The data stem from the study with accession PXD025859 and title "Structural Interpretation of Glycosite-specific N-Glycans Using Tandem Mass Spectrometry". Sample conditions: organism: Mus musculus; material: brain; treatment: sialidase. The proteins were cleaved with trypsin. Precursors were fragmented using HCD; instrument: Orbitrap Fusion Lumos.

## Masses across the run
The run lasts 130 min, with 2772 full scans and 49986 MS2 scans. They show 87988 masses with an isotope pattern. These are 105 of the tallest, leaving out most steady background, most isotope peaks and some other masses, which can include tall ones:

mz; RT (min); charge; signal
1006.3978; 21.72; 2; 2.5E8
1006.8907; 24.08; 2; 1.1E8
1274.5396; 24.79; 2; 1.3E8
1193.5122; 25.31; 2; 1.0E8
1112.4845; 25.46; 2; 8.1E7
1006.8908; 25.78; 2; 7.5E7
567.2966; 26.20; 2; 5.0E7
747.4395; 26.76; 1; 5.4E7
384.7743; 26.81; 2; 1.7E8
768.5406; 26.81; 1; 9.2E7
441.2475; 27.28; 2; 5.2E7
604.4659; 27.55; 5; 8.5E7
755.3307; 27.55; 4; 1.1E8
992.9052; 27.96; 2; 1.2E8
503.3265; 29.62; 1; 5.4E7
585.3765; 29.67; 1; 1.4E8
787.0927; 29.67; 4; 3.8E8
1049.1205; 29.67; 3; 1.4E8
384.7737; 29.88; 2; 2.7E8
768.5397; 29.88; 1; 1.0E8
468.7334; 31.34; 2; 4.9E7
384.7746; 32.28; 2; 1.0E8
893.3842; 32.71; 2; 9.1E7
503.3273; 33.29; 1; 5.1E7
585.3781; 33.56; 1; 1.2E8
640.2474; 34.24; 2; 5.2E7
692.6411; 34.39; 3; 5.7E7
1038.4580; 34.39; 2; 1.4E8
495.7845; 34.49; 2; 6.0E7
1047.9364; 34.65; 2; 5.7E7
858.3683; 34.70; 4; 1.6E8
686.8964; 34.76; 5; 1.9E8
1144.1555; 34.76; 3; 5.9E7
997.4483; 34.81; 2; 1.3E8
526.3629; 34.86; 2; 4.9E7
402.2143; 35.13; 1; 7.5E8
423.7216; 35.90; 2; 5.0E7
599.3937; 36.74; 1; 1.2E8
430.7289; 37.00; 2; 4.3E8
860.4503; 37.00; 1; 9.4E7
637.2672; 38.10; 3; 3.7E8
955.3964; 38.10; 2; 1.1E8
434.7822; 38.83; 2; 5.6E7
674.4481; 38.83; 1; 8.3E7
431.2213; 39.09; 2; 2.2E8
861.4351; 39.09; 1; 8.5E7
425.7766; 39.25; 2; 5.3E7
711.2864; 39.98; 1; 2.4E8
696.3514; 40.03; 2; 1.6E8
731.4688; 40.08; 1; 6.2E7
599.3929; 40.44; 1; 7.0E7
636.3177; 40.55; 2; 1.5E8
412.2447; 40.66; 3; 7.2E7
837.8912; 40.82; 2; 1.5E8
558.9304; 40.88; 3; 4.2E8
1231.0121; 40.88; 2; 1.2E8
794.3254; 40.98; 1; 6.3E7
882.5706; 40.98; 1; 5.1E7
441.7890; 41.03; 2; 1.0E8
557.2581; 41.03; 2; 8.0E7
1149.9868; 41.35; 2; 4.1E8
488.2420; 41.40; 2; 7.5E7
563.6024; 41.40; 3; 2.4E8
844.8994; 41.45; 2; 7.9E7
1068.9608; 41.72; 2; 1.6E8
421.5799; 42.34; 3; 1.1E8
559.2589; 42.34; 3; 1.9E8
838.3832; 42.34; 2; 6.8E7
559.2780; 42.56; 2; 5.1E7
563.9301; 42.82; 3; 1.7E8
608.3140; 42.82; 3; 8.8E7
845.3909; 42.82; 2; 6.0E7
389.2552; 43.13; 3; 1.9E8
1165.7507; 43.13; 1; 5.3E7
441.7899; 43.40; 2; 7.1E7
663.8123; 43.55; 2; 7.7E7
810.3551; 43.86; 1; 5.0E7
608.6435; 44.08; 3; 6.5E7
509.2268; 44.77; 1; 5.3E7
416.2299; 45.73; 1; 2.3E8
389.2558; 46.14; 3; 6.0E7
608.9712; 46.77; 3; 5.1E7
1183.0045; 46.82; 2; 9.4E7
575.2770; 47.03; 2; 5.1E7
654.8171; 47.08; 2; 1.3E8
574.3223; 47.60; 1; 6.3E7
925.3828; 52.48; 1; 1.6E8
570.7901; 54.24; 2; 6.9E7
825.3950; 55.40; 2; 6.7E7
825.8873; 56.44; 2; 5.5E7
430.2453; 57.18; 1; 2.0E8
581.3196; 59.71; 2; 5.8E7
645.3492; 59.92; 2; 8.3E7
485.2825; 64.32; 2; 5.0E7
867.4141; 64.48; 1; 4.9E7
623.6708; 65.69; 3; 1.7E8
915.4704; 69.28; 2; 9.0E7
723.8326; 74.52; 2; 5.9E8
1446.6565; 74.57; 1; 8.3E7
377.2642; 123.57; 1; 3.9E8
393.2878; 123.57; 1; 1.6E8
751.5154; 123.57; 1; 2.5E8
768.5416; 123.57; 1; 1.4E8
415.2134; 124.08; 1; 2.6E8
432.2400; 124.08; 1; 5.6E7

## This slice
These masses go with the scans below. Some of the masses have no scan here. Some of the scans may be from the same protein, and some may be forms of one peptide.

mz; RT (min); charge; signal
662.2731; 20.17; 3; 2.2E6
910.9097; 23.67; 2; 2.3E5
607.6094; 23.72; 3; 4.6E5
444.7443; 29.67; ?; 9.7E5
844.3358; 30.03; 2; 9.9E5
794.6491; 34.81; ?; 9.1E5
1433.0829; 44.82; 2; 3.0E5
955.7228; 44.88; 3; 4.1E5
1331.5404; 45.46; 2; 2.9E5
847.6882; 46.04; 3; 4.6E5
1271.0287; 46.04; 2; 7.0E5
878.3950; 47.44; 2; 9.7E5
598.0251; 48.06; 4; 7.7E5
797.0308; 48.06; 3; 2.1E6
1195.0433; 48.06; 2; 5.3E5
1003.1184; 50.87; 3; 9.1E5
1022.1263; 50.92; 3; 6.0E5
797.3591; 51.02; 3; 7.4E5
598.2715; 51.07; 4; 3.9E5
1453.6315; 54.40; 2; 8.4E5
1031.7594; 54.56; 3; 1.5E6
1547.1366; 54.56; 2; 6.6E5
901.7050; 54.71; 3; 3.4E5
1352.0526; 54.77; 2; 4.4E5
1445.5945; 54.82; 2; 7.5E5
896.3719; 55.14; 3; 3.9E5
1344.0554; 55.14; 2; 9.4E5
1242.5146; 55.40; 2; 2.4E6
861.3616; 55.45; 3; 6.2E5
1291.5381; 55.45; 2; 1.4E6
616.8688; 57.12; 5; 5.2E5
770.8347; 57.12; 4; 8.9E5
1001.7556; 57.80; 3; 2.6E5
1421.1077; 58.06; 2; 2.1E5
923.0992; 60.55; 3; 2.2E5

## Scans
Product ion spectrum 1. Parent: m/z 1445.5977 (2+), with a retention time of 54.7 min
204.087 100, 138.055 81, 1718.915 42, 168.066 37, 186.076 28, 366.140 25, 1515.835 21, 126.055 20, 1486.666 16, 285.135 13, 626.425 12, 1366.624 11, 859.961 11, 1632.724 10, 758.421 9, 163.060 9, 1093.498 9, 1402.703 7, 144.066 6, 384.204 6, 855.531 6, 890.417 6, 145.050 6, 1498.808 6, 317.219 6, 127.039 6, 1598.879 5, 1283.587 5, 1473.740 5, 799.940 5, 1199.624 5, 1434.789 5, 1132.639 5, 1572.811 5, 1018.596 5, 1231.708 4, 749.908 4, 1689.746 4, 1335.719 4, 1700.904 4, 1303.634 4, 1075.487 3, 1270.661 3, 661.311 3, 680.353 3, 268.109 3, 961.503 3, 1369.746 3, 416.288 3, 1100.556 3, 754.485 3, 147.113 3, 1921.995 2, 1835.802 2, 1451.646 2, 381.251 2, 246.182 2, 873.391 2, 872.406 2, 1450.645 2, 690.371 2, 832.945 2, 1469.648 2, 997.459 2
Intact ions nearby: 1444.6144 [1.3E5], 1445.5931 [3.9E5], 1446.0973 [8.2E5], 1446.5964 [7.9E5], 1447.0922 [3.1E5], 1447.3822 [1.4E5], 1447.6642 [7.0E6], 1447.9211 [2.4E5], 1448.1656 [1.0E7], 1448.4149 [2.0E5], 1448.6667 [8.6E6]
What it could be:
- N[+1606.5867]ATGMEVGWYR, highly likely
Explained peaks:
- 680.353: y5
- 997.459: y8
- 138.055: HexNAc fragment oxonium
- 144.066: HexNAc fragment oxonium
- 168.066: HexNAc-2H2O oxonium
- 186.076: HexNAc-H2O oxonium
- 204.087: HexNAc oxonium
- 366.140: HexHexNAc oxonium
- 1283.587: Y0
- 1486.666: Y1
- 1632.724: Y1+Fuc
- 1689.746: Y2
- 1835.802: Y2+Fuc

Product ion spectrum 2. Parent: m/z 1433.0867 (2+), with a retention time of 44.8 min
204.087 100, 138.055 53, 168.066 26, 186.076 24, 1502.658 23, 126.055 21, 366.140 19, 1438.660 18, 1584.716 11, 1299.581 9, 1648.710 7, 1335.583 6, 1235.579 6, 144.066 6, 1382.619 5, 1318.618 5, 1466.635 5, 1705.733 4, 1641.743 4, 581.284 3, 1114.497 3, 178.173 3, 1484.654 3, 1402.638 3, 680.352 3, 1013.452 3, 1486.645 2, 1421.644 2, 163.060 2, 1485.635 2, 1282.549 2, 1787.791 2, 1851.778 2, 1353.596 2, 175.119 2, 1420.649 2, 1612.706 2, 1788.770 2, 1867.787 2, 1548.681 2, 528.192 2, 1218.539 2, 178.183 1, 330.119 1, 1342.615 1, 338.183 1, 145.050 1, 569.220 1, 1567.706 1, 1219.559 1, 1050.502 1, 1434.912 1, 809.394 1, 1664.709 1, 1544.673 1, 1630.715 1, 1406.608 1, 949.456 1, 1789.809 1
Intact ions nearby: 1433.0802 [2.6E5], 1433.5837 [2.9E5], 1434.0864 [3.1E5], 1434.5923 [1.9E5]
What it could be:
- NATGM[+15.9949]EVGWYR plus an N-glycan near 1566 Da; its composition is open, highly likely
Explained peaks:
- 175.119: y1
- 338.183: y2
- 581.284: y4
- 680.352: y5
- 809.394: y6
- 1013.452: y8
- 1114.497: y9
- 949.456: y8-CH4SO
- 1050.502: y9-CH4SO
- 138.055: HexNAc fragment oxonium
- 144.066: HexNAc fragment oxonium
- 168.066: HexNAc-2H2O oxonium
- 186.076: HexNAc-H2O oxonium
- 204.087: HexNAc oxonium
- 366.140: HexHexNAc oxonium
- 528.192: Hex2HexNAc oxonium
- 1299.581: Y0
- 1502.658: Y1
- 1648.710: Y1+Fuc
- 1705.733: Y2
- 1867.787: Y3

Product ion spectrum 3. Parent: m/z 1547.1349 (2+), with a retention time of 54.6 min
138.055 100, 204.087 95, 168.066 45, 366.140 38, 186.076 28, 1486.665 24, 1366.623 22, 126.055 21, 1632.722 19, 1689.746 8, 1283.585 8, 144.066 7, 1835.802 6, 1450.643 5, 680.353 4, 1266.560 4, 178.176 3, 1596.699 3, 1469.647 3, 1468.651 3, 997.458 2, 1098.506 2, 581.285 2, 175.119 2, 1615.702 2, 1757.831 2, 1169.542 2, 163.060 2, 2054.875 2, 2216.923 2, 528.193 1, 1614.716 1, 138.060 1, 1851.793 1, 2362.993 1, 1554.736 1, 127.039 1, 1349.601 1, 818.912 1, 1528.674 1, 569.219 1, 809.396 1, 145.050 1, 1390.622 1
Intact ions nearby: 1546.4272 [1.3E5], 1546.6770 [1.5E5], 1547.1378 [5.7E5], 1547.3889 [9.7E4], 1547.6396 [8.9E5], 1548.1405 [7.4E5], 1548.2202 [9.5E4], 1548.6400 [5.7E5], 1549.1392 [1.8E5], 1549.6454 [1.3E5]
What it could be:
- N[+1809.6661]ATGMEVGWYR, highly likely
Explained peaks:
- 175.119: y1
- 581.285: y4
- 680.353: y5
- 809.396: y6
- 997.458: y8
- 1098.506: y9
- 1169.542: y10
- 138.055: HexNAc fragment oxonium
- 144.066: HexNAc fragment oxonium
- 168.066: HexNAc-2H2O oxonium
- 186.076: HexNAc-H2O oxonium
- 204.087: HexNAc oxonium
- 366.140: HexHexNAc oxonium
- 528.193: Hex2HexNAc oxonium
- 1283.585: Y0
- 1486.665: Y1
- 1632.722: Y1+Fuc
- 1689.746: Y2
- 1835.802: Y2+Fuc
- 1851.793: Y3

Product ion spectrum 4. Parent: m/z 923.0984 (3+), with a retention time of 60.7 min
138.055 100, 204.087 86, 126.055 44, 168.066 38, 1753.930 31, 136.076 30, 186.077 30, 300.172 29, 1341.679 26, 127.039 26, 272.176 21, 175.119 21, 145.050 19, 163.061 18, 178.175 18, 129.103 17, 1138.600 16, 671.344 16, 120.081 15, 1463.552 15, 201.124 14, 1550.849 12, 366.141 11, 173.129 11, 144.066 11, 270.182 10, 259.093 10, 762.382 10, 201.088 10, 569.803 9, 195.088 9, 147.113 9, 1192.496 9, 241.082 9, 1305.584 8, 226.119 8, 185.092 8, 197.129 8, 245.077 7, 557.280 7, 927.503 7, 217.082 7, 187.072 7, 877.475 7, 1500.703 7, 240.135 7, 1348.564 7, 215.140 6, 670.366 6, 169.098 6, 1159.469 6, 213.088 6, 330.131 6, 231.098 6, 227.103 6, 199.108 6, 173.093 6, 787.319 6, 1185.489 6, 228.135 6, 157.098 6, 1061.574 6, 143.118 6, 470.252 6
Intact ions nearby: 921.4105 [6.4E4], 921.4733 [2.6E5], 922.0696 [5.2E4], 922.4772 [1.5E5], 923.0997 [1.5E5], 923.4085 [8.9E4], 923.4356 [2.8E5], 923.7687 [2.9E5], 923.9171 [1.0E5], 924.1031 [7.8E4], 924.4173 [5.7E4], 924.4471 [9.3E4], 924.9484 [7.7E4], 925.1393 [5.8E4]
What it could be:
- WLLPN[+1216.4229]GTVLSHASR, highly likely
Explained peaks:
- 175.119: y1
- 470.252: y4
- 557.280: y5
- 670.366: y6
- 927.503: y9
- 1138.600: y11
- 569.803: y11^2
- 300.172: b2
- 272.176: a2
- 138.055: HexNAc fragment oxonium
- 144.066: HexNAc fragment oxonium
- 168.066: HexNAc-2H2O oxonium
- 186.077: HexNAc-H2O oxonium
- 204.087: HexNAc oxonium
- 366.141: HexHexNAc oxonium
- 877.475: Y1^2
- 1550.849: Y0
- 1753.930: Y1
- 173.129: internal TV-CO
- 201.124: internal TV

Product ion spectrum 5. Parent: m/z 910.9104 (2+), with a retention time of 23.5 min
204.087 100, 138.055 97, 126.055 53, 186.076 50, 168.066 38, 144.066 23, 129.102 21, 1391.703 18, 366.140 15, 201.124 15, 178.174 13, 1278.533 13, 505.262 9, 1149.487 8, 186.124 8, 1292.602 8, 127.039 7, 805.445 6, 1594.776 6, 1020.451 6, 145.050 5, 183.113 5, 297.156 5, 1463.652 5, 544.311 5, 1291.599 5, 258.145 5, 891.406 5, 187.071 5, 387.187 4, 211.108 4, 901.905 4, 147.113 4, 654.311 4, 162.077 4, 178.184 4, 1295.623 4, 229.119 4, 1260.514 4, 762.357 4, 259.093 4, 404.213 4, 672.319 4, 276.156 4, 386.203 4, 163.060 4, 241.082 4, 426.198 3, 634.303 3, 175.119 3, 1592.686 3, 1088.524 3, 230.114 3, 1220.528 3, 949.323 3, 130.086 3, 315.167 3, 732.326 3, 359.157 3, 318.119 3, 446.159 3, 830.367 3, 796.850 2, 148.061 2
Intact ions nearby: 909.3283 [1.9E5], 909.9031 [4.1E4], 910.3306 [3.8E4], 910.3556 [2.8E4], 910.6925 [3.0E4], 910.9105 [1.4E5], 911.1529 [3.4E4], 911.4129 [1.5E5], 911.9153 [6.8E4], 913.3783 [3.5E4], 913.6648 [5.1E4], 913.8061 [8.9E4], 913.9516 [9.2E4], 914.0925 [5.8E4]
What it could be:
- VEGEKEEEEGKDGEEK, highly likely
- VEEGKEEEEGKDGEEK, less likely
These differ by one swap of neighbours.
Explained peaks under the best match:
- 147.113: y1
- 276.156: y2
- 762.357: y7
- 891.406: y8
- 1020.451: y9
- 1149.487: y10
- 1278.533: y11
- 1592.686: y14
- 796.850: y14^2
- 229.119: b2
- 672.319: b6
- 129.102: y1-H2O
- 130.086: y1-NH3
- 387.187: y3-H2O
- 1260.514: y11-H2O
- 211.108: b2-H2O
- 654.311: b6-H2O
- 201.124: a2
- 258.145: a3
- 901.905: prec-H2O^2

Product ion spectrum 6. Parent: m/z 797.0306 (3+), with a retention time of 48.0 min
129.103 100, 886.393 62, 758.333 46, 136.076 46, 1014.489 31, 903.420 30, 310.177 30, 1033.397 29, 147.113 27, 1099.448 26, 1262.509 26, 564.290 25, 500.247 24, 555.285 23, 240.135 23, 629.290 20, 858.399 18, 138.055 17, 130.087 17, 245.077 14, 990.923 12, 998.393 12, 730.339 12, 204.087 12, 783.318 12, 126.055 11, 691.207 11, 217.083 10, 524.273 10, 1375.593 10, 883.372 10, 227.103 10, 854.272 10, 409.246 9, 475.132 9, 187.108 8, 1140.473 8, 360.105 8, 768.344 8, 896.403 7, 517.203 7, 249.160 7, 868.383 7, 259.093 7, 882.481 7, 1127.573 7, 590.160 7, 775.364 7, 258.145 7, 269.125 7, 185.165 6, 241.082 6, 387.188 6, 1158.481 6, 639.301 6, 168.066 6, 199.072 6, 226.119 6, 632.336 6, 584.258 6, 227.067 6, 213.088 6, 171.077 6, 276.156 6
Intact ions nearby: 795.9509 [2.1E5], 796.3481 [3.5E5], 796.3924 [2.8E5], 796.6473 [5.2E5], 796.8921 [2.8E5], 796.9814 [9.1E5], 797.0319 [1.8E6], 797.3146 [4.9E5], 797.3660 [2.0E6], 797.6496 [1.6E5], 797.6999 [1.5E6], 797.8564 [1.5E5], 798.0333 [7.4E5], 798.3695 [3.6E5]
What it could be:
- ERVDEEQKLYTDDEDDVYK, almost certain
Explained peaks:
- 147.113: y1
- 310.177: y2
- 409.246: y3
- 524.273: y4
- 639.301: y5
- 768.344: y6
- 883.372: y7
- 998.393: y8
- 1099.448: y9
- 1262.509: y10
- 1375.593: y11
- 500.247: b4
- 629.290: b5
- 758.333: b6
- 886.393: b7
- 1014.489: b8
- 1127.573: b9
- 564.290: b9^2
- 990.923: b16^2
- 129.103: y1-H2O
- 130.087: y1-NH3
- 269.125: b2-NH3
- 868.383: b7-H2O
- 555.285: b9-H2O^2
- 730.339: a6
- 858.399: a7
- 199.072: internal TD-H2O
- 217.083: internal TD
- 227.067: internal DE-H2O
- 241.082: internal EE-H2O
- 245.077: internal DE
- 259.093: internal EE
- 360.105: internal DDE
- 475.132: internal DDED
- 136.076: imm Y

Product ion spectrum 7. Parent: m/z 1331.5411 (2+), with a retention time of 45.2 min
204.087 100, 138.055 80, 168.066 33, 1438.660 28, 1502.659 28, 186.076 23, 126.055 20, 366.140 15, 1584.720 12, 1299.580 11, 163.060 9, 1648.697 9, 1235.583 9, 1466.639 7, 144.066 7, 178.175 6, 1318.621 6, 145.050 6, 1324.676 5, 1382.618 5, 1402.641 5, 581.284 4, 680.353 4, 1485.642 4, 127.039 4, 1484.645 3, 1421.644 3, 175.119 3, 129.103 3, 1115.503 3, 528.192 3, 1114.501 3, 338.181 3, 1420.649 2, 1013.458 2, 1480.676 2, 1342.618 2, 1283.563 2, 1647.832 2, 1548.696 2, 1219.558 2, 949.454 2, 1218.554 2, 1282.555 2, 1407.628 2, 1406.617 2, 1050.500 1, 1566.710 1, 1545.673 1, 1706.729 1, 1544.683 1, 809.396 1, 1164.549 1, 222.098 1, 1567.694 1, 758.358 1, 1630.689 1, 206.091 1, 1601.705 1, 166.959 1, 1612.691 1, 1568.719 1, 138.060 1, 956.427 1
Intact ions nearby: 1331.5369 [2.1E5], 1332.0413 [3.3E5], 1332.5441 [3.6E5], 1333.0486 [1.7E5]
What it could be:
- N[+1362.4808]ATGM[+15.9949]EVGWYR, highly likely
Explained peaks:
- 175.119: y1
- 338.181: y2
- 581.284: y4
- 680.353: y5
- 809.396: y6
- 956.427: y7
- 1013.458: y8
- 1114.501: y9
- 949.454: y8-CH4SO
- 1050.500: y9-CH4SO
- 138.055: HexNAc fragment oxonium
- 144.066: HexNAc fragment oxonium
- 168.066: HexNAc-2H2O oxonium
- 186.076: HexNAc-H2O oxonium
- 204.087: HexNAc oxonium
- 366.140: HexHexNAc oxonium
- 528.192: Hex2HexNAc oxonium
- 1299.580: Y0
- 1502.659: Y1
- 1115.503: y9+i

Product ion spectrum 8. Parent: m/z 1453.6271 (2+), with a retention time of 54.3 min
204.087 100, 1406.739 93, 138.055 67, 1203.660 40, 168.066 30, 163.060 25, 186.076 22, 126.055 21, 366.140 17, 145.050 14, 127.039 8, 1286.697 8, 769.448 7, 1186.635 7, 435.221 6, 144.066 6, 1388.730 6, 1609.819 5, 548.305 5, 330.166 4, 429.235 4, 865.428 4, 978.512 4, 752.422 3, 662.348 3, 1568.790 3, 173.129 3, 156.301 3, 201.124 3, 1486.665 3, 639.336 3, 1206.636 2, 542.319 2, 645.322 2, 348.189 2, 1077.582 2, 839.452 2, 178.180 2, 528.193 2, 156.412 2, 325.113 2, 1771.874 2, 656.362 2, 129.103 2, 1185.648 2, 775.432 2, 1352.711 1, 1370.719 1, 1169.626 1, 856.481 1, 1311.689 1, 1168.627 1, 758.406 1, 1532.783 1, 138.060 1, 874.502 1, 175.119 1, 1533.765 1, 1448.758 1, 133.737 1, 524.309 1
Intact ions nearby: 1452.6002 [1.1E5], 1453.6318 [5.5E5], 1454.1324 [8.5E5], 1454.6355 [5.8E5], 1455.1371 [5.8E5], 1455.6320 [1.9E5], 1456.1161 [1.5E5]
What it could be:
- SLEVLN[+1702.5813]LSSNK, highly likely
Explained peaks:
- 348.189: y3
- 435.221: y4
- 548.305: y5
- 662.348: y6
- 775.432: y7
- 874.502: y8
- 201.124: b2
- 330.166: b3
- 429.235: b4
- 542.319: b5
- 656.362: b6
- 769.448: b7
- 856.481: b8
- 129.103: y1-H2O
- 645.322: y6-NH3
- 758.406: y7-NH3
- 524.309: b5-H2O
- 639.336: b6-NH3
- 752.422: b7-NH3
- 839.452: b8-NH3
- 173.129: a2
- 138.055: HexNAc fragment oxonium
- 144.066: HexNAc fragment oxonium
- 168.066: HexNAc-2H2O oxonium
- 186.076: HexNAc-H2O oxonium
- 204.087: HexNAc oxonium
- 366.140: HexHexNAc oxonium
- 528.193: Hex2HexNAc oxonium
- 1203.660: Y0
- 1406.739: Y1
- 1609.819: Y2
- 1771.874: Y3

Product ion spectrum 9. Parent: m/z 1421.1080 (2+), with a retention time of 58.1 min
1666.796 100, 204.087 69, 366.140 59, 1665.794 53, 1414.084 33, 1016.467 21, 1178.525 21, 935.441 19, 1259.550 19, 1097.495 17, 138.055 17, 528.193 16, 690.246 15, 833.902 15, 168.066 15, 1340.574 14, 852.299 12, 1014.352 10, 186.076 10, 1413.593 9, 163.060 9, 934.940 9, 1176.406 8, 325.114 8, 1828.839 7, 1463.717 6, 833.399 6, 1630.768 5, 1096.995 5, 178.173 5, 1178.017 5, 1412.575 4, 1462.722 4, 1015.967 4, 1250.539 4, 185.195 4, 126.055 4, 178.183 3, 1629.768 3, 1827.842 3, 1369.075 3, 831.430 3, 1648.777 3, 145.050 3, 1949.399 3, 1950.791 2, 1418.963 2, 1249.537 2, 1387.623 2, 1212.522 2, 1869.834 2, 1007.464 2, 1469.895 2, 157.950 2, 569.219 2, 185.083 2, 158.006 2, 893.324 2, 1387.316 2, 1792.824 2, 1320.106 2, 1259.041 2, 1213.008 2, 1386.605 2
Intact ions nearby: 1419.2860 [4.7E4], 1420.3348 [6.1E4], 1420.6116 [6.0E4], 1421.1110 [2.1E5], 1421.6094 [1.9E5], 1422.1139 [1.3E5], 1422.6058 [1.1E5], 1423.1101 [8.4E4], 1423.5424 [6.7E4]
What it could be: unknown

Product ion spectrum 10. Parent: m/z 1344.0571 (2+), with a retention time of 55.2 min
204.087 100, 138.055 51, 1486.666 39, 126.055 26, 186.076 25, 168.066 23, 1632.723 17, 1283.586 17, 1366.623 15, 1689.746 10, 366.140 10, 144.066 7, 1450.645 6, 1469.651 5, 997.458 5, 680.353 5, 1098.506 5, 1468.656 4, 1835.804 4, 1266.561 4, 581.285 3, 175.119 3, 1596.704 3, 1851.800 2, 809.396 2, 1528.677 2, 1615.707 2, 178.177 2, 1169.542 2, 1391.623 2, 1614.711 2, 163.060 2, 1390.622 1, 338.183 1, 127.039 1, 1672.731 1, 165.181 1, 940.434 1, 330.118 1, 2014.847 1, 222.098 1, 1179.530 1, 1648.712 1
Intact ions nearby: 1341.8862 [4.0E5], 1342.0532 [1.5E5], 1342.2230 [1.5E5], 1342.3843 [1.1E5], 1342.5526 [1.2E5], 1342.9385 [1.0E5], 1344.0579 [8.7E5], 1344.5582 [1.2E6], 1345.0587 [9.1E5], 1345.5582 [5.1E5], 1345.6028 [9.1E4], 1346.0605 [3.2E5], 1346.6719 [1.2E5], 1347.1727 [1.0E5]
What it could be:
- N[+1403.5073]ATGMEVGWYR, highly likely
Explained peaks:
- 175.119: y1
- 338.183: y2
- 581.285: y4
- 680.353: y5
- 809.396: y6
- 940.434: y7
- 997.458: y8
- 1098.506: y9
- 1169.542: y10
- 138.055: HexNAc fragment oxonium
- 144.066: HexNAc fragment oxonium
- 168.066: HexNAc-2H2O oxonium
- 186.076: HexNAc-H2O oxonium
- 204.087: HexNAc oxonium
- 366.140: HexHexNAc oxonium
- 1283.586: Y0
- 1486.666: Y1
- 1632.723: Y1+Fuc
- 1689.746: Y2
- 1835.804: Y2+Fuc
- 1851.800: Y3

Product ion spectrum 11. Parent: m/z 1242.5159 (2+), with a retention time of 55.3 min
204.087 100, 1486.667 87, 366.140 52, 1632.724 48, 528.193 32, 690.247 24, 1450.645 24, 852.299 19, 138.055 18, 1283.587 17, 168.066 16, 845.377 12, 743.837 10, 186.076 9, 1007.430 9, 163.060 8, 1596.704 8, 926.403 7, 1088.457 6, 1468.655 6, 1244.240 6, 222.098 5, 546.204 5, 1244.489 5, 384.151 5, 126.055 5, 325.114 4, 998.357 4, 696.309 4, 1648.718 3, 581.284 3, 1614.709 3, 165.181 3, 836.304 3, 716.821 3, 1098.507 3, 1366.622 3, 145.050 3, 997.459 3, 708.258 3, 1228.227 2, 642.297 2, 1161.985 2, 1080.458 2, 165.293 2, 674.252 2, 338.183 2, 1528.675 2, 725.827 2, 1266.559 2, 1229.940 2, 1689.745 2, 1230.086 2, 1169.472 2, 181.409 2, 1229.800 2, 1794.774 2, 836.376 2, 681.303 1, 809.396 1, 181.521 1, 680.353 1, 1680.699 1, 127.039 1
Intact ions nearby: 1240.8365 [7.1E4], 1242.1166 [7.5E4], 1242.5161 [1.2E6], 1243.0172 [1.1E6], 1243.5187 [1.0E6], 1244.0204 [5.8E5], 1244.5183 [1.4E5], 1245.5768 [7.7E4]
What it could be:
- N[+1200.4280]ATGMEVGWYR, highly likely
Explained peaks:
- 338.183: y2
- 581.284: y4
- 680.353: y5
- 809.396: y6
- 997.459: y8
- 1098.507: y9
- 138.055: HexNAc fragment oxonium
- 168.066: HexNAc-2H2O oxonium
- 186.076: HexNAc-H2O oxonium
- 204.087: HexNAc oxonium
- 366.140: HexHexNAc oxonium
- 528.193: Hex2HexNAc oxonium
- 642.297: Y0^2
- 743.837: Y1^2
- 845.377: Y2^2
- 926.403: Y3^2
- 1007.430: Y4^2
- 1088.457: Y5^2
- 1283.587: Y0
- 1486.667: Y1
- 1632.724: Y1+Fuc
- 1689.745: Y2

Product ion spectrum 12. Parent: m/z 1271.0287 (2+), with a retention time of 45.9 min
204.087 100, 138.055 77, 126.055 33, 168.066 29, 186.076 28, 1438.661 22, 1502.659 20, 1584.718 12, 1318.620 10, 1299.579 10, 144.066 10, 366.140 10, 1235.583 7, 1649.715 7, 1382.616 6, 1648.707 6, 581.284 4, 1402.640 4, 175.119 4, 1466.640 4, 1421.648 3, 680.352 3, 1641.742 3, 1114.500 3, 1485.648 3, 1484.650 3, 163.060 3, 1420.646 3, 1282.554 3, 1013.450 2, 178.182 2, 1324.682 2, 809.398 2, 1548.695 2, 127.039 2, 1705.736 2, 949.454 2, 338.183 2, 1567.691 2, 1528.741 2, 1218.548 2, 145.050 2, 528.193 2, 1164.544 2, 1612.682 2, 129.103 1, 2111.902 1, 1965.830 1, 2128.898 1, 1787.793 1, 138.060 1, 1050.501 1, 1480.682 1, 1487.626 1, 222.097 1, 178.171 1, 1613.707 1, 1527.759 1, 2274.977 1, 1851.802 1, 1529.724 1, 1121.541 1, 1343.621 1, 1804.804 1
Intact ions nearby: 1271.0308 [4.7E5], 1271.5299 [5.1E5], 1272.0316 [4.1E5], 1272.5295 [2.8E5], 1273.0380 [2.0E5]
What it could be:
- N[+1241.4545]ATGM[+15.9949]EVGWYR, highly likely
Explained peaks:
- 175.119: y1
- 338.183: y2
- 581.284: y4
- 680.352: y5
- 809.398: y6
- 1013.450: y8
- 1114.500: y9
- 949.454: y8-CH4SO
- 1050.501: y9-CH4SO
- 1121.541: y10-CH4SO
- 138.055: HexNAc fragment oxonium
- 144.066: HexNAc fragment oxonium
- 168.066: HexNAc-2H2O oxonium
- 186.076: HexNAc-H2O oxonium
- 204.087: HexNAc oxonium
- 366.140: HexHexNAc oxonium
- 528.193: Hex2HexNAc oxonium
- 1299.579: Y0
- 1502.659: Y1
- 1648.707: Y1+Fuc
- 1705.736: Y2
- 1851.802: Y2+Fuc
- 1649.715: Y1+Fuc+i

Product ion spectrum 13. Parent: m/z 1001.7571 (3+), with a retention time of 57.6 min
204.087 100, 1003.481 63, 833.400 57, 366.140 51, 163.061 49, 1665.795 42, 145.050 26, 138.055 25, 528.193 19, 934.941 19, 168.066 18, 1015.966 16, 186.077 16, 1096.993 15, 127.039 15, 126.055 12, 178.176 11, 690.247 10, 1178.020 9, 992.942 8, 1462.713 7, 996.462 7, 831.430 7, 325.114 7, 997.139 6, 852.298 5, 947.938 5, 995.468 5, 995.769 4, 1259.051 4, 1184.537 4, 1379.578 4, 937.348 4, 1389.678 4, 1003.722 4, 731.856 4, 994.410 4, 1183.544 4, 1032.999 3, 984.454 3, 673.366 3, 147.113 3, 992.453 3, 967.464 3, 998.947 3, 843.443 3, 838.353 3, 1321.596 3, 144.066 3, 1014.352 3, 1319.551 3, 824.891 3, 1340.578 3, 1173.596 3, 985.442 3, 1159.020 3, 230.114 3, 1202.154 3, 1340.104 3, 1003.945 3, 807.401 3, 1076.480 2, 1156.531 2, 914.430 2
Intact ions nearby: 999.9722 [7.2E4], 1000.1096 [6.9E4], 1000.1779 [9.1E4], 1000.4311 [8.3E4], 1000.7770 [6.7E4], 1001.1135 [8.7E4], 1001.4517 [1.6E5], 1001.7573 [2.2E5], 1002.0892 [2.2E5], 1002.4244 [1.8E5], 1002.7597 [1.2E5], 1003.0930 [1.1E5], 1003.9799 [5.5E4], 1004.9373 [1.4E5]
What it could be:
- SLWN[+1540.5285]MSAANNNIK, highly likely
Explained peaks:
- 147.113: y1
- 673.366: y6
- 831.430: y8
- 138.055: HexNAc fragment oxonium
- 144.066: HexNAc fragment oxonium
- 168.066: HexNAc-2H2O oxonium
- 186.077: HexNAc-H2O oxonium
- 204.087: HexNAc oxonium
- 366.140: HexHexNAc oxonium
- 528.193: Hex2HexNAc oxonium
- 731.856: Y0^2
- 833.400: Y1^2
- 934.941: Y2^2
- 1015.966: Y3^2
- 1096.993: Y4^2
- 1178.020: Y5^2
- 1462.713: Y0
- 1665.795: Y1
- 230.114: internal SAA

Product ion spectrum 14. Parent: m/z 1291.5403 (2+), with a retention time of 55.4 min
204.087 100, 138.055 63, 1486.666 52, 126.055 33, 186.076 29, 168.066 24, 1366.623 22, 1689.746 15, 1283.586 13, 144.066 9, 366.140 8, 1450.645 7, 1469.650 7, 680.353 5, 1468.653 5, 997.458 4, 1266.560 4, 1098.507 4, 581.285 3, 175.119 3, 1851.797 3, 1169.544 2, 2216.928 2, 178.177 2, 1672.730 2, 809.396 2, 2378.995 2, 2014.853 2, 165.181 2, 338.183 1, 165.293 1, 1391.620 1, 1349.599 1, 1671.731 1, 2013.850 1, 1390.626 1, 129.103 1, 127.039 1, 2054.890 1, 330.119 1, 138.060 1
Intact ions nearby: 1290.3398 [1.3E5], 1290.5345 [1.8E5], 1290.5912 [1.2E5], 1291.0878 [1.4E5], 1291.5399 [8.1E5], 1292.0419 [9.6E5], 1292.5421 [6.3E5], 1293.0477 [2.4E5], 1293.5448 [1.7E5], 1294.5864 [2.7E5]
What it could be:
- N[+1298.4760]ATGMEVGWYR, highly likely
Explained peaks:
- 175.119: y1
- 338.183: y2
- 581.285: y4
- 680.353: y5
- 809.396: y6
- 997.458: y8
- 1098.507: y9
- 1169.544: y10
- 138.055: HexNAc fragment oxonium
- 144.066: HexNAc fragment oxonium
- 168.066: HexNAc-2H2O oxonium
- 186.076: HexNAc-H2O oxonium
- 204.087: HexNAc oxonium
- 366.140: HexHexNAc oxonium
- 1283.586: Y0
- 1486.666: Y1
- 1689.746: Y2
- 1851.797: Y3
- 2013.850: Y4
- 2014.853: Y4+i

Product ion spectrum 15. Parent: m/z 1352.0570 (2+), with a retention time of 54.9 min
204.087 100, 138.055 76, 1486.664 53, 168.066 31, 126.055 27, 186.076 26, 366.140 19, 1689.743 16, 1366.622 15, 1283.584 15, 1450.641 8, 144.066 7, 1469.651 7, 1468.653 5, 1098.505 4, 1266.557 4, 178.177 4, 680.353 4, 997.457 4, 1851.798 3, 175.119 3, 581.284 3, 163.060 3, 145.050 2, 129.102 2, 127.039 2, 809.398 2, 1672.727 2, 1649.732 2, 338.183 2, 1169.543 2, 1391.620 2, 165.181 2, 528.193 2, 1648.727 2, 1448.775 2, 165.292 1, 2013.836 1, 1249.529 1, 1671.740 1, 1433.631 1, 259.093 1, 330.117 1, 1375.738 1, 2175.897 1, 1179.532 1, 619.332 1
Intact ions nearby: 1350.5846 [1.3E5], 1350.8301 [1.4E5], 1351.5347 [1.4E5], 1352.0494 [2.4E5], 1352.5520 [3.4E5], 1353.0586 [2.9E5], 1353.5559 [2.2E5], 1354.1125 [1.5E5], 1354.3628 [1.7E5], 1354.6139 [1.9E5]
What it could be:
- NATGMEVGWYR plus an N-glycan near 1420 Da; its composition is open, highly likely
Explained peaks:
- 175.119: y1
- 338.183: y2
- 581.284: y4
- 680.353: y5
- 809.398: y6
- 997.457: y8
- 1098.505: y9
- 1169.543: y10
- 138.055: HexNAc fragment oxonium
- 144.066: HexNAc fragment oxonium
- 168.066: HexNAc-2H2O oxonium
- 186.076: HexNAc-H2O oxonium
- 204.087: HexNAc oxonium
- 366.140: HexHexNAc oxonium
- 528.193: Hex2HexNAc oxonium
- 1283.584: Y0
- 1486.664: Y1
- 1689.743: Y2
- 1851.798: Y3
- 2013.836: Y4
- 2175.897: Y5

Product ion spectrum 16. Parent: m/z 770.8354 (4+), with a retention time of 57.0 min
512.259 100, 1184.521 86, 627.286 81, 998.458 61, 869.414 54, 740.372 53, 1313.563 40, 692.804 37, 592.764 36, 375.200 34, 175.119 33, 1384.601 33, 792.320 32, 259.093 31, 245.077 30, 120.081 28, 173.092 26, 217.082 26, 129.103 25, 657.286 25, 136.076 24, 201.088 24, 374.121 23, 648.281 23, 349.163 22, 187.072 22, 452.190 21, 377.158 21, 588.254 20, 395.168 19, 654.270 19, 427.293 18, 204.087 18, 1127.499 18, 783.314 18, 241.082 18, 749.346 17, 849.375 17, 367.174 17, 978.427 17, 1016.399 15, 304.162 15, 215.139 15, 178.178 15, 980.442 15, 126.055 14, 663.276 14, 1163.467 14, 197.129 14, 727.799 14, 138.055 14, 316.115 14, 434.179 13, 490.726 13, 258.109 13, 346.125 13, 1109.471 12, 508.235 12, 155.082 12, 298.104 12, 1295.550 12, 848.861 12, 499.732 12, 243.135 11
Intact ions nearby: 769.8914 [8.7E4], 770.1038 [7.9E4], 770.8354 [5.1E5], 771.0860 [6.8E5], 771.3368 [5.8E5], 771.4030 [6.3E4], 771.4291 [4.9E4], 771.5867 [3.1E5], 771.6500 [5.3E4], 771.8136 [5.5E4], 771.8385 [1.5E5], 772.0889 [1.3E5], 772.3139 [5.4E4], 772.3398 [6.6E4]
What it could be:
- EAGHGPGKDEMTDEELAEGEEEIDHAER, almost certain
Explained peaks:
- 175.119: y1
- 304.162: y2
- 375.200: y3
- 512.259: y4
- 627.286: y5
- 740.372: y6
- 869.414: y7
- 998.458: y8
- 499.732: y8^2
- 1127.499: y9
- 1184.521: y10
- 592.764: y10^2
- 1313.563: y11
- 657.286: y11^2
- 1384.601: y12
- 692.804: y12^2
- 749.346: y13^2
- 201.088: b2
- 258.109: b3
- 395.168: b4
- 452.190: b5
- 978.427: b10
- 1109.471: b11
- 663.276: b13^2
- 727.799: b14^2
- 792.320: b15^2
- 848.861: b16^2
- 980.442: y8-H2O
- 490.726: y8-H2O^2
- 1295.550: y11-H2O
- 648.281: y11-H2O^2
- 377.158: b4-H2O
- 434.179: b5-H2O
- 588.254: b7-H2O
- 654.270: b13-H2O^2
- 783.314: b15-H2O^2
- 173.092: a2
- 367.174: a4
- 155.082: internal GP
- 187.072: internal EG
- 215.139: internal EL-CO
- 217.082: internal TD
- 241.082: internal EE-H2O
- 243.135: internal EL
- 245.077: internal DE
- 259.093: internal EE
- 298.104: internal EGE-H2O
- 316.115: internal EGE
- 346.125: internal TDE
- 349.163: internal GHGP
- 374.121: internal DEE

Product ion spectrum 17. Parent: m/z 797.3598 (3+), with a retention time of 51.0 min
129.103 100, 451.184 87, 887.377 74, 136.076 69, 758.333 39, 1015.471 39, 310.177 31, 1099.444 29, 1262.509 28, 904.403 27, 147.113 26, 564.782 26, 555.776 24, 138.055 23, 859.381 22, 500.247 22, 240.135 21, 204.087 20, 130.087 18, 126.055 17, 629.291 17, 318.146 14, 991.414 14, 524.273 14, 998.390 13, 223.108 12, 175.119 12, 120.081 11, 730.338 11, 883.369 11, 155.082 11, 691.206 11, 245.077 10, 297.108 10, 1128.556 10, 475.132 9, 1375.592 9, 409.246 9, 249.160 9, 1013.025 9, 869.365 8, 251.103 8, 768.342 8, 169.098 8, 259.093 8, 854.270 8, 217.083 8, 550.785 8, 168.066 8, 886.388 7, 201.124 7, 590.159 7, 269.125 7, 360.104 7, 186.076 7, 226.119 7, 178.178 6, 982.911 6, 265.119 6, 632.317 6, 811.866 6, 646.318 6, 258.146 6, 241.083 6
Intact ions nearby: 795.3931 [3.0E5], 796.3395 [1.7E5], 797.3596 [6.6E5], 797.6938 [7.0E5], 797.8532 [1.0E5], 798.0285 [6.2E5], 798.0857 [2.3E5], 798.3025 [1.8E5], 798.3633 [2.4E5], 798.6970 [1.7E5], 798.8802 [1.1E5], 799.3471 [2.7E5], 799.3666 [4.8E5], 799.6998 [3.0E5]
Relative to scan 6, the neutral mass is about 0.99 Da heavier. Shared peaks include scan 6's y3, y4, y6, y7, y8, y9, y10 and y11. Moved by the same mass, divided by the ion's charge: scan 6's b7 to 887.377, b8 to 1015.471, b9 to 1128.556, b9^2 to 564.782, b16^2 to 991.414.
What it could be:
- ERVDEEQ[+0.9840]KLYTDDEDDVYK, almost certain
Explained peaks:
- 147.113: y1
- 310.177: y2
- 409.246: y3
- 524.273: y4
- 768.342: y6
- 883.369: y7
- 998.390: y8
- 1099.444: y9
- 1262.509: y10
- 1375.592: y11
- 500.247: b4
- 629.291: b5
- 758.333: b6
- 887.377: b7
- 1015.471: b8
- 1128.556: b9
- 564.782: b9^2
- 646.318: b10^2
- 811.866: b13^2
- 991.414: b16^2
- 129.103: y1-H2O
- 130.087: y1-NH3
- 269.125: b2-NH3
- 869.365: b7-H2O
- 555.776: b9-H2O^2
- 730.338: a6
- 859.381: a7
- 217.083: internal TD
- 241.083: internal EE-H2O
- 245.077: internal DE
- 258.146: internal Q[+0.9840]K
- 259.093: internal EE
- 265.119: internal YT
- 360.104: internal DDE
- 475.132: internal DDED
- 136.076: imm Y

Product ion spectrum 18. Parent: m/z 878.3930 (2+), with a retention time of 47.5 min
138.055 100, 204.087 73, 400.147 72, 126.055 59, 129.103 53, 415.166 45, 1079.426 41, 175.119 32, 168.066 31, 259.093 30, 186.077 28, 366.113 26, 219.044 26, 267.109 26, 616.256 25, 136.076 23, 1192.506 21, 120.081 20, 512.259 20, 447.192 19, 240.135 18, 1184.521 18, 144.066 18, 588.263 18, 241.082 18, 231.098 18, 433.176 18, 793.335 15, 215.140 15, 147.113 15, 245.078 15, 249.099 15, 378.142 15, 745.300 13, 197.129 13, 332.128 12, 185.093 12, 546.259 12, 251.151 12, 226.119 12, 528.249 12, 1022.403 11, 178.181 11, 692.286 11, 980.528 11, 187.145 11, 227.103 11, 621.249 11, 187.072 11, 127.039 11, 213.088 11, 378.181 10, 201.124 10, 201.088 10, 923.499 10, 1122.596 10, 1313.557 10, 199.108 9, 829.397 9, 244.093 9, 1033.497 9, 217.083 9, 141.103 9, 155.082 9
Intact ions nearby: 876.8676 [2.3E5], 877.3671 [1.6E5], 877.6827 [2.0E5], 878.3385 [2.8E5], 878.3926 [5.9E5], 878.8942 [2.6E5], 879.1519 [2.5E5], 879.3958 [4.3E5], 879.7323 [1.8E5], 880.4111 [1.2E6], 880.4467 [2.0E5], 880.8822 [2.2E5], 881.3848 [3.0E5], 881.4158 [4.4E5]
Compared with scan 16, the neutral mass is about 1324.54 Da lighter. Shared peaks include that scan's y1, y4, y10 and y11.
What it could be:
- EELAEGEEEIDHAER, more likely than not
Explained peaks:
- 175.119: y1
- 512.259: y4
- 1184.521: y10
- 1313.557: y11
- 259.093: b2
- 241.082: b2-H2O
- 231.098: a2

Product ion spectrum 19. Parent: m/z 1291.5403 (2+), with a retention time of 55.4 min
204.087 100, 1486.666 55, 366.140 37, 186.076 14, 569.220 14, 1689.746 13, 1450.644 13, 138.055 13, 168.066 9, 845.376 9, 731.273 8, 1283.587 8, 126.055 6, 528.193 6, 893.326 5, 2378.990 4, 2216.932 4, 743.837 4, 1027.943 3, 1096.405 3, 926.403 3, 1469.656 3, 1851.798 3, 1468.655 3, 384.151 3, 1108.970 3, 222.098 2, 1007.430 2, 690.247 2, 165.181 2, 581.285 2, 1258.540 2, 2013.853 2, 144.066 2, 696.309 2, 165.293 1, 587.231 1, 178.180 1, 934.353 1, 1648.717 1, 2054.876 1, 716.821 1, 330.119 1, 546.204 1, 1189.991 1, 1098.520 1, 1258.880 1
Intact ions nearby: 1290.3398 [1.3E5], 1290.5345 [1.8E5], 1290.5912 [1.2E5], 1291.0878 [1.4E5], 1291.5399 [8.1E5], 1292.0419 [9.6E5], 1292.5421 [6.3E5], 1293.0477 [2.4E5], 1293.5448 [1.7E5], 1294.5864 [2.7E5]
What it could be:
- N[+1298.4760]ATGMEVGWYR, highly likely
Explained peaks:
- 581.285: y4
- 1098.520: y9
- 138.055: HexNAc fragment oxonium
- 144.066: HexNAc fragment oxonium
- 168.066: HexNAc-2H2O oxonium
- 186.076: HexNAc-H2O oxonium
- 204.087: HexNAc oxonium
- 366.140: HexHexNAc oxonium
- 528.193: Hex2HexNAc oxonium
- 743.837: Y1^2
- 845.376: Y2^2
- 926.403: Y3^2
- 1007.430: Y4^2
- 1283.587: Y0
- 1486.666: Y1
- 1689.746: Y2
- 1851.798: Y3
- 2013.853: Y4

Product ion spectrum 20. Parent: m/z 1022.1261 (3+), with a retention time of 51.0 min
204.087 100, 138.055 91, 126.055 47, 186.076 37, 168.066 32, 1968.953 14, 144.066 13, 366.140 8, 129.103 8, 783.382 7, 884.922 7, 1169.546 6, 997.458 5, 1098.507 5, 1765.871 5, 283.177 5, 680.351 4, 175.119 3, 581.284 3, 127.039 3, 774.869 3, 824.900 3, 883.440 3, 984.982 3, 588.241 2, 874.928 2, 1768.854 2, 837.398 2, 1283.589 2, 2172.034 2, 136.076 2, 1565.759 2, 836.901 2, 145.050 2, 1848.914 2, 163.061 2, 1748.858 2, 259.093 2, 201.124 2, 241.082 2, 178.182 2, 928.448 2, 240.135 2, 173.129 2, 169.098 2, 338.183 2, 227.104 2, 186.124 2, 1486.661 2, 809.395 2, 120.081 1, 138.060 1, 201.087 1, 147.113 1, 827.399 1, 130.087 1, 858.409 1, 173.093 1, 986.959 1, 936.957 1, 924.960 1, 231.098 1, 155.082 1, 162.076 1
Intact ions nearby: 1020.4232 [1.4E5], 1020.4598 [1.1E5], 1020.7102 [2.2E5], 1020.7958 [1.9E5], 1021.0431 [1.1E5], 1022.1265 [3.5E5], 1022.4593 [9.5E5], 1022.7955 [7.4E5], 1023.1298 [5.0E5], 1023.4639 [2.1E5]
What it could be:
- ISPGKN[+1298.4760]ATGMEVGWYR, highly likely
Explained peaks:
- 175.119: y1
- 338.183: y2
- 581.284: y4
- 680.351: y5
- 809.395: y6
- 997.458: y8
- 1098.507: y9
- 1169.546: y10
- 1283.589: y11
- 1565.759: y14
- 783.382: y14^2
- 201.124: b2
- 774.869: y14-NH3^2
- 173.129: a2
- 138.055: HexNAc fragment oxonium
- 144.066: HexNAc fragment oxonium
- 168.066: HexNAc-2H2O oxonium
- 186.076: HexNAc-H2O oxonium
- 204.087: HexNAc oxonium
- 366.140: HexHexNAc oxonium
- 883.440: Y0^2
- 984.982: Y1^2
- 1765.871: Y0
- 1968.953: Y1
- 2172.034: Y2
- 155.082: internal PG
- 173.093: internal AT
- 186.124: internal GK
- 283.177: internal PGK
- 136.076: imm Y

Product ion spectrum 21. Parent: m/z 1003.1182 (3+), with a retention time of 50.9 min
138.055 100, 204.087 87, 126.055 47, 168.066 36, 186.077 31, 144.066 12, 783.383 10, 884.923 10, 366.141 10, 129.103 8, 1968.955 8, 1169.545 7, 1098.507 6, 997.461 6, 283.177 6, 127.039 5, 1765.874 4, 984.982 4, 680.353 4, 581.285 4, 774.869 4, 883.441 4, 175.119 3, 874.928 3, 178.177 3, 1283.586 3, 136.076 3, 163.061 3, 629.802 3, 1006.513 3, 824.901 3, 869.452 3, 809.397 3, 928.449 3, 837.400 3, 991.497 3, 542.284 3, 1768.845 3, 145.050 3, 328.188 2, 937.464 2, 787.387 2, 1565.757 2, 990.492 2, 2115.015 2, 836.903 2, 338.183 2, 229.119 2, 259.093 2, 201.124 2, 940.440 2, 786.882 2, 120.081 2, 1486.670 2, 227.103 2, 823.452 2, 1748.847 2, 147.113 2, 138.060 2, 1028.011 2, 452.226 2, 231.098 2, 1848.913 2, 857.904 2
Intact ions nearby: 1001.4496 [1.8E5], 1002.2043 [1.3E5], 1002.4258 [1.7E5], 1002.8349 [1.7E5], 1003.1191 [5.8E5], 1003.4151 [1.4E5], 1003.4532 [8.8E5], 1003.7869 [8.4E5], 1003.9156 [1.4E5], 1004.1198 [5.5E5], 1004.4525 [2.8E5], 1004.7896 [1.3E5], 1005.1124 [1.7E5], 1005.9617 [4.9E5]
What it could be:
- ISPGKN[+1241.4545]ATGMEVGWYR, highly likely
Explained peaks:
- 175.119: y1
- 338.183: y2
- 581.285: y4
- 680.353: y5
- 809.397: y6
- 940.440: y7
- 997.461: y8
- 1098.507: y9
- 1169.545: y10
- 1283.586: y11
- 1565.757: y14
- 783.383: y14^2
- 201.124: b2
- 774.869: y14-NH3^2
- 787.387: b15-H2O^2
- 138.055: HexNAc fragment oxonium
- 144.066: HexNAc fragment oxonium
- 168.066: HexNAc-2H2O oxonium
- 186.077: HexNAc-H2O oxonium
- 204.087: HexNAc oxonium
- 366.141: HexHexNAc oxonium
- 883.441: Y0^2
- 984.982: Y1^2
- 1765.874: Y0
- 1968.955: Y1
- 2115.015: Y1+Fuc
- 229.119: internal EV
- 283.177: internal PGK
- 136.076: imm Y

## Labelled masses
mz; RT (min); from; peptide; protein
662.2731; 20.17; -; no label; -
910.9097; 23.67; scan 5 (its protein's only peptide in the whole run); VEGEKEEEEGKDGEEK; Gzf1 (rests on one peptide)
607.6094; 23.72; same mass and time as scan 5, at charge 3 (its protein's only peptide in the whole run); VEGEKEEEEGKDGEEK; Gzf1 (rests on one peptide)
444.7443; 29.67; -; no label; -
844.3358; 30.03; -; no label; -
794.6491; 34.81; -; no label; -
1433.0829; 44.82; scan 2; NATGM[+15.9949]EVGWYR with an N-glycan of about 1566 Da, composition not settled; Mog
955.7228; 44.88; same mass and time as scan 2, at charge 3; NATGM[+15.9949]EVGWYR plus an N-glycan near 1566 Da; its composition is open; Mog
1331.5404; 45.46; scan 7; N[+1362.4808]ATGM[+15.9949]EVGWYR; Mog
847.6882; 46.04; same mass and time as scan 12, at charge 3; N[+1241.4545]ATGM[+15.9949]EVGWYR; Mog
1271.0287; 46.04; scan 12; N[+1241.4545]ATGM[+15.9949]EVGWYR; Mog
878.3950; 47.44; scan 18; EELAEGEEEIDHAER (uncertain); ATP2B3, if the peptide is right
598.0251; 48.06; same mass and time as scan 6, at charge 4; ERVDEEQKLYTDDEDDVYK; Scg2
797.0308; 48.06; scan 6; ERVDEEQKLYTDDEDDVYK; Scg2
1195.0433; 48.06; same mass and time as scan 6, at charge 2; ERVDEEQKLYTDDEDDVYK; Scg2
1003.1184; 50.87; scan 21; ISPGKN[+1241.4545]ATGMEVGWYR; Mog
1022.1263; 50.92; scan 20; ISPGKN[+1298.4760]ATGMEVGWYR; Mog
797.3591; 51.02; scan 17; ERVDEEQ[+0.9840]KLYTDDEDDVYK; Scg2
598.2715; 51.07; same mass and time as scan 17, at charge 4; ERVDEEQ[+0.9840]KLYTDDEDDVYK; Scg2
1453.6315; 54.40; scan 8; SLEVLN[+1702.5813]LSSNK; Omg
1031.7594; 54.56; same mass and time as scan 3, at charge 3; N[+1809.6661]ATGMEVGWYR; Mog
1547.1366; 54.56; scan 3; N[+1809.6661]ATGMEVGWYR; Mog
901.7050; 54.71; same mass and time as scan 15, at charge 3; NATGMEVGWYR, glycosylated (about 1420 Da of glycan, composition uncertain); Mog
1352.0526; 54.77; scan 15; NATGMEVGWYR plus an N-glycan near 1420 Da; its composition is open; Mog
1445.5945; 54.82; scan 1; N[+1606.5867]ATGMEVGWYR; Mog
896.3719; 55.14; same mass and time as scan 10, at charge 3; N[+1403.5073]ATGMEVGWYR; Mog
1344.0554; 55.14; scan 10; N[+1403.5073]ATGMEVGWYR; Mog
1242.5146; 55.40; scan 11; N[+1200.4280]ATGMEVGWYR; Mog
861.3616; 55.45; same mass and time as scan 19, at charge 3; N[+1298.4760]ATGMEVGWYR; Mog
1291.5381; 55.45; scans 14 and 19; N[+1298.4760]ATGMEVGWYR; Mog
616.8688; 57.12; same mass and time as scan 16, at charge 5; EAGHGPGKDEMTDEELAEGEEEIDHAER; ATP2B3
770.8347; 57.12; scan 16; EAGHGPGKDEMTDEELAEGEEEIDHAER; ATP2B3
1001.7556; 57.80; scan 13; SLWN[+1540.5285]MSAANNNIK; Omg
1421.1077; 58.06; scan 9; no label; -
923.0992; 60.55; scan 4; WLLPN[+1216.4229]GTVLSHASR; Lrrc4

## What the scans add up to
- Scans 1, 2, 3, 7, 10, 11, 12, 14, 15, 19, 20 and 21: 2 peptides of Myelin-oligodendrocyte glycoprotein (Mog, Q61885). These scans cover residues 54-69 of its 246 residues.
- Scans 8 and 13: 2 peptides of Oligodendrocyte-myelin glycoprotein (Omg, Q63912). These scans cover residues 100-112 and 147-157 of its 440 residues.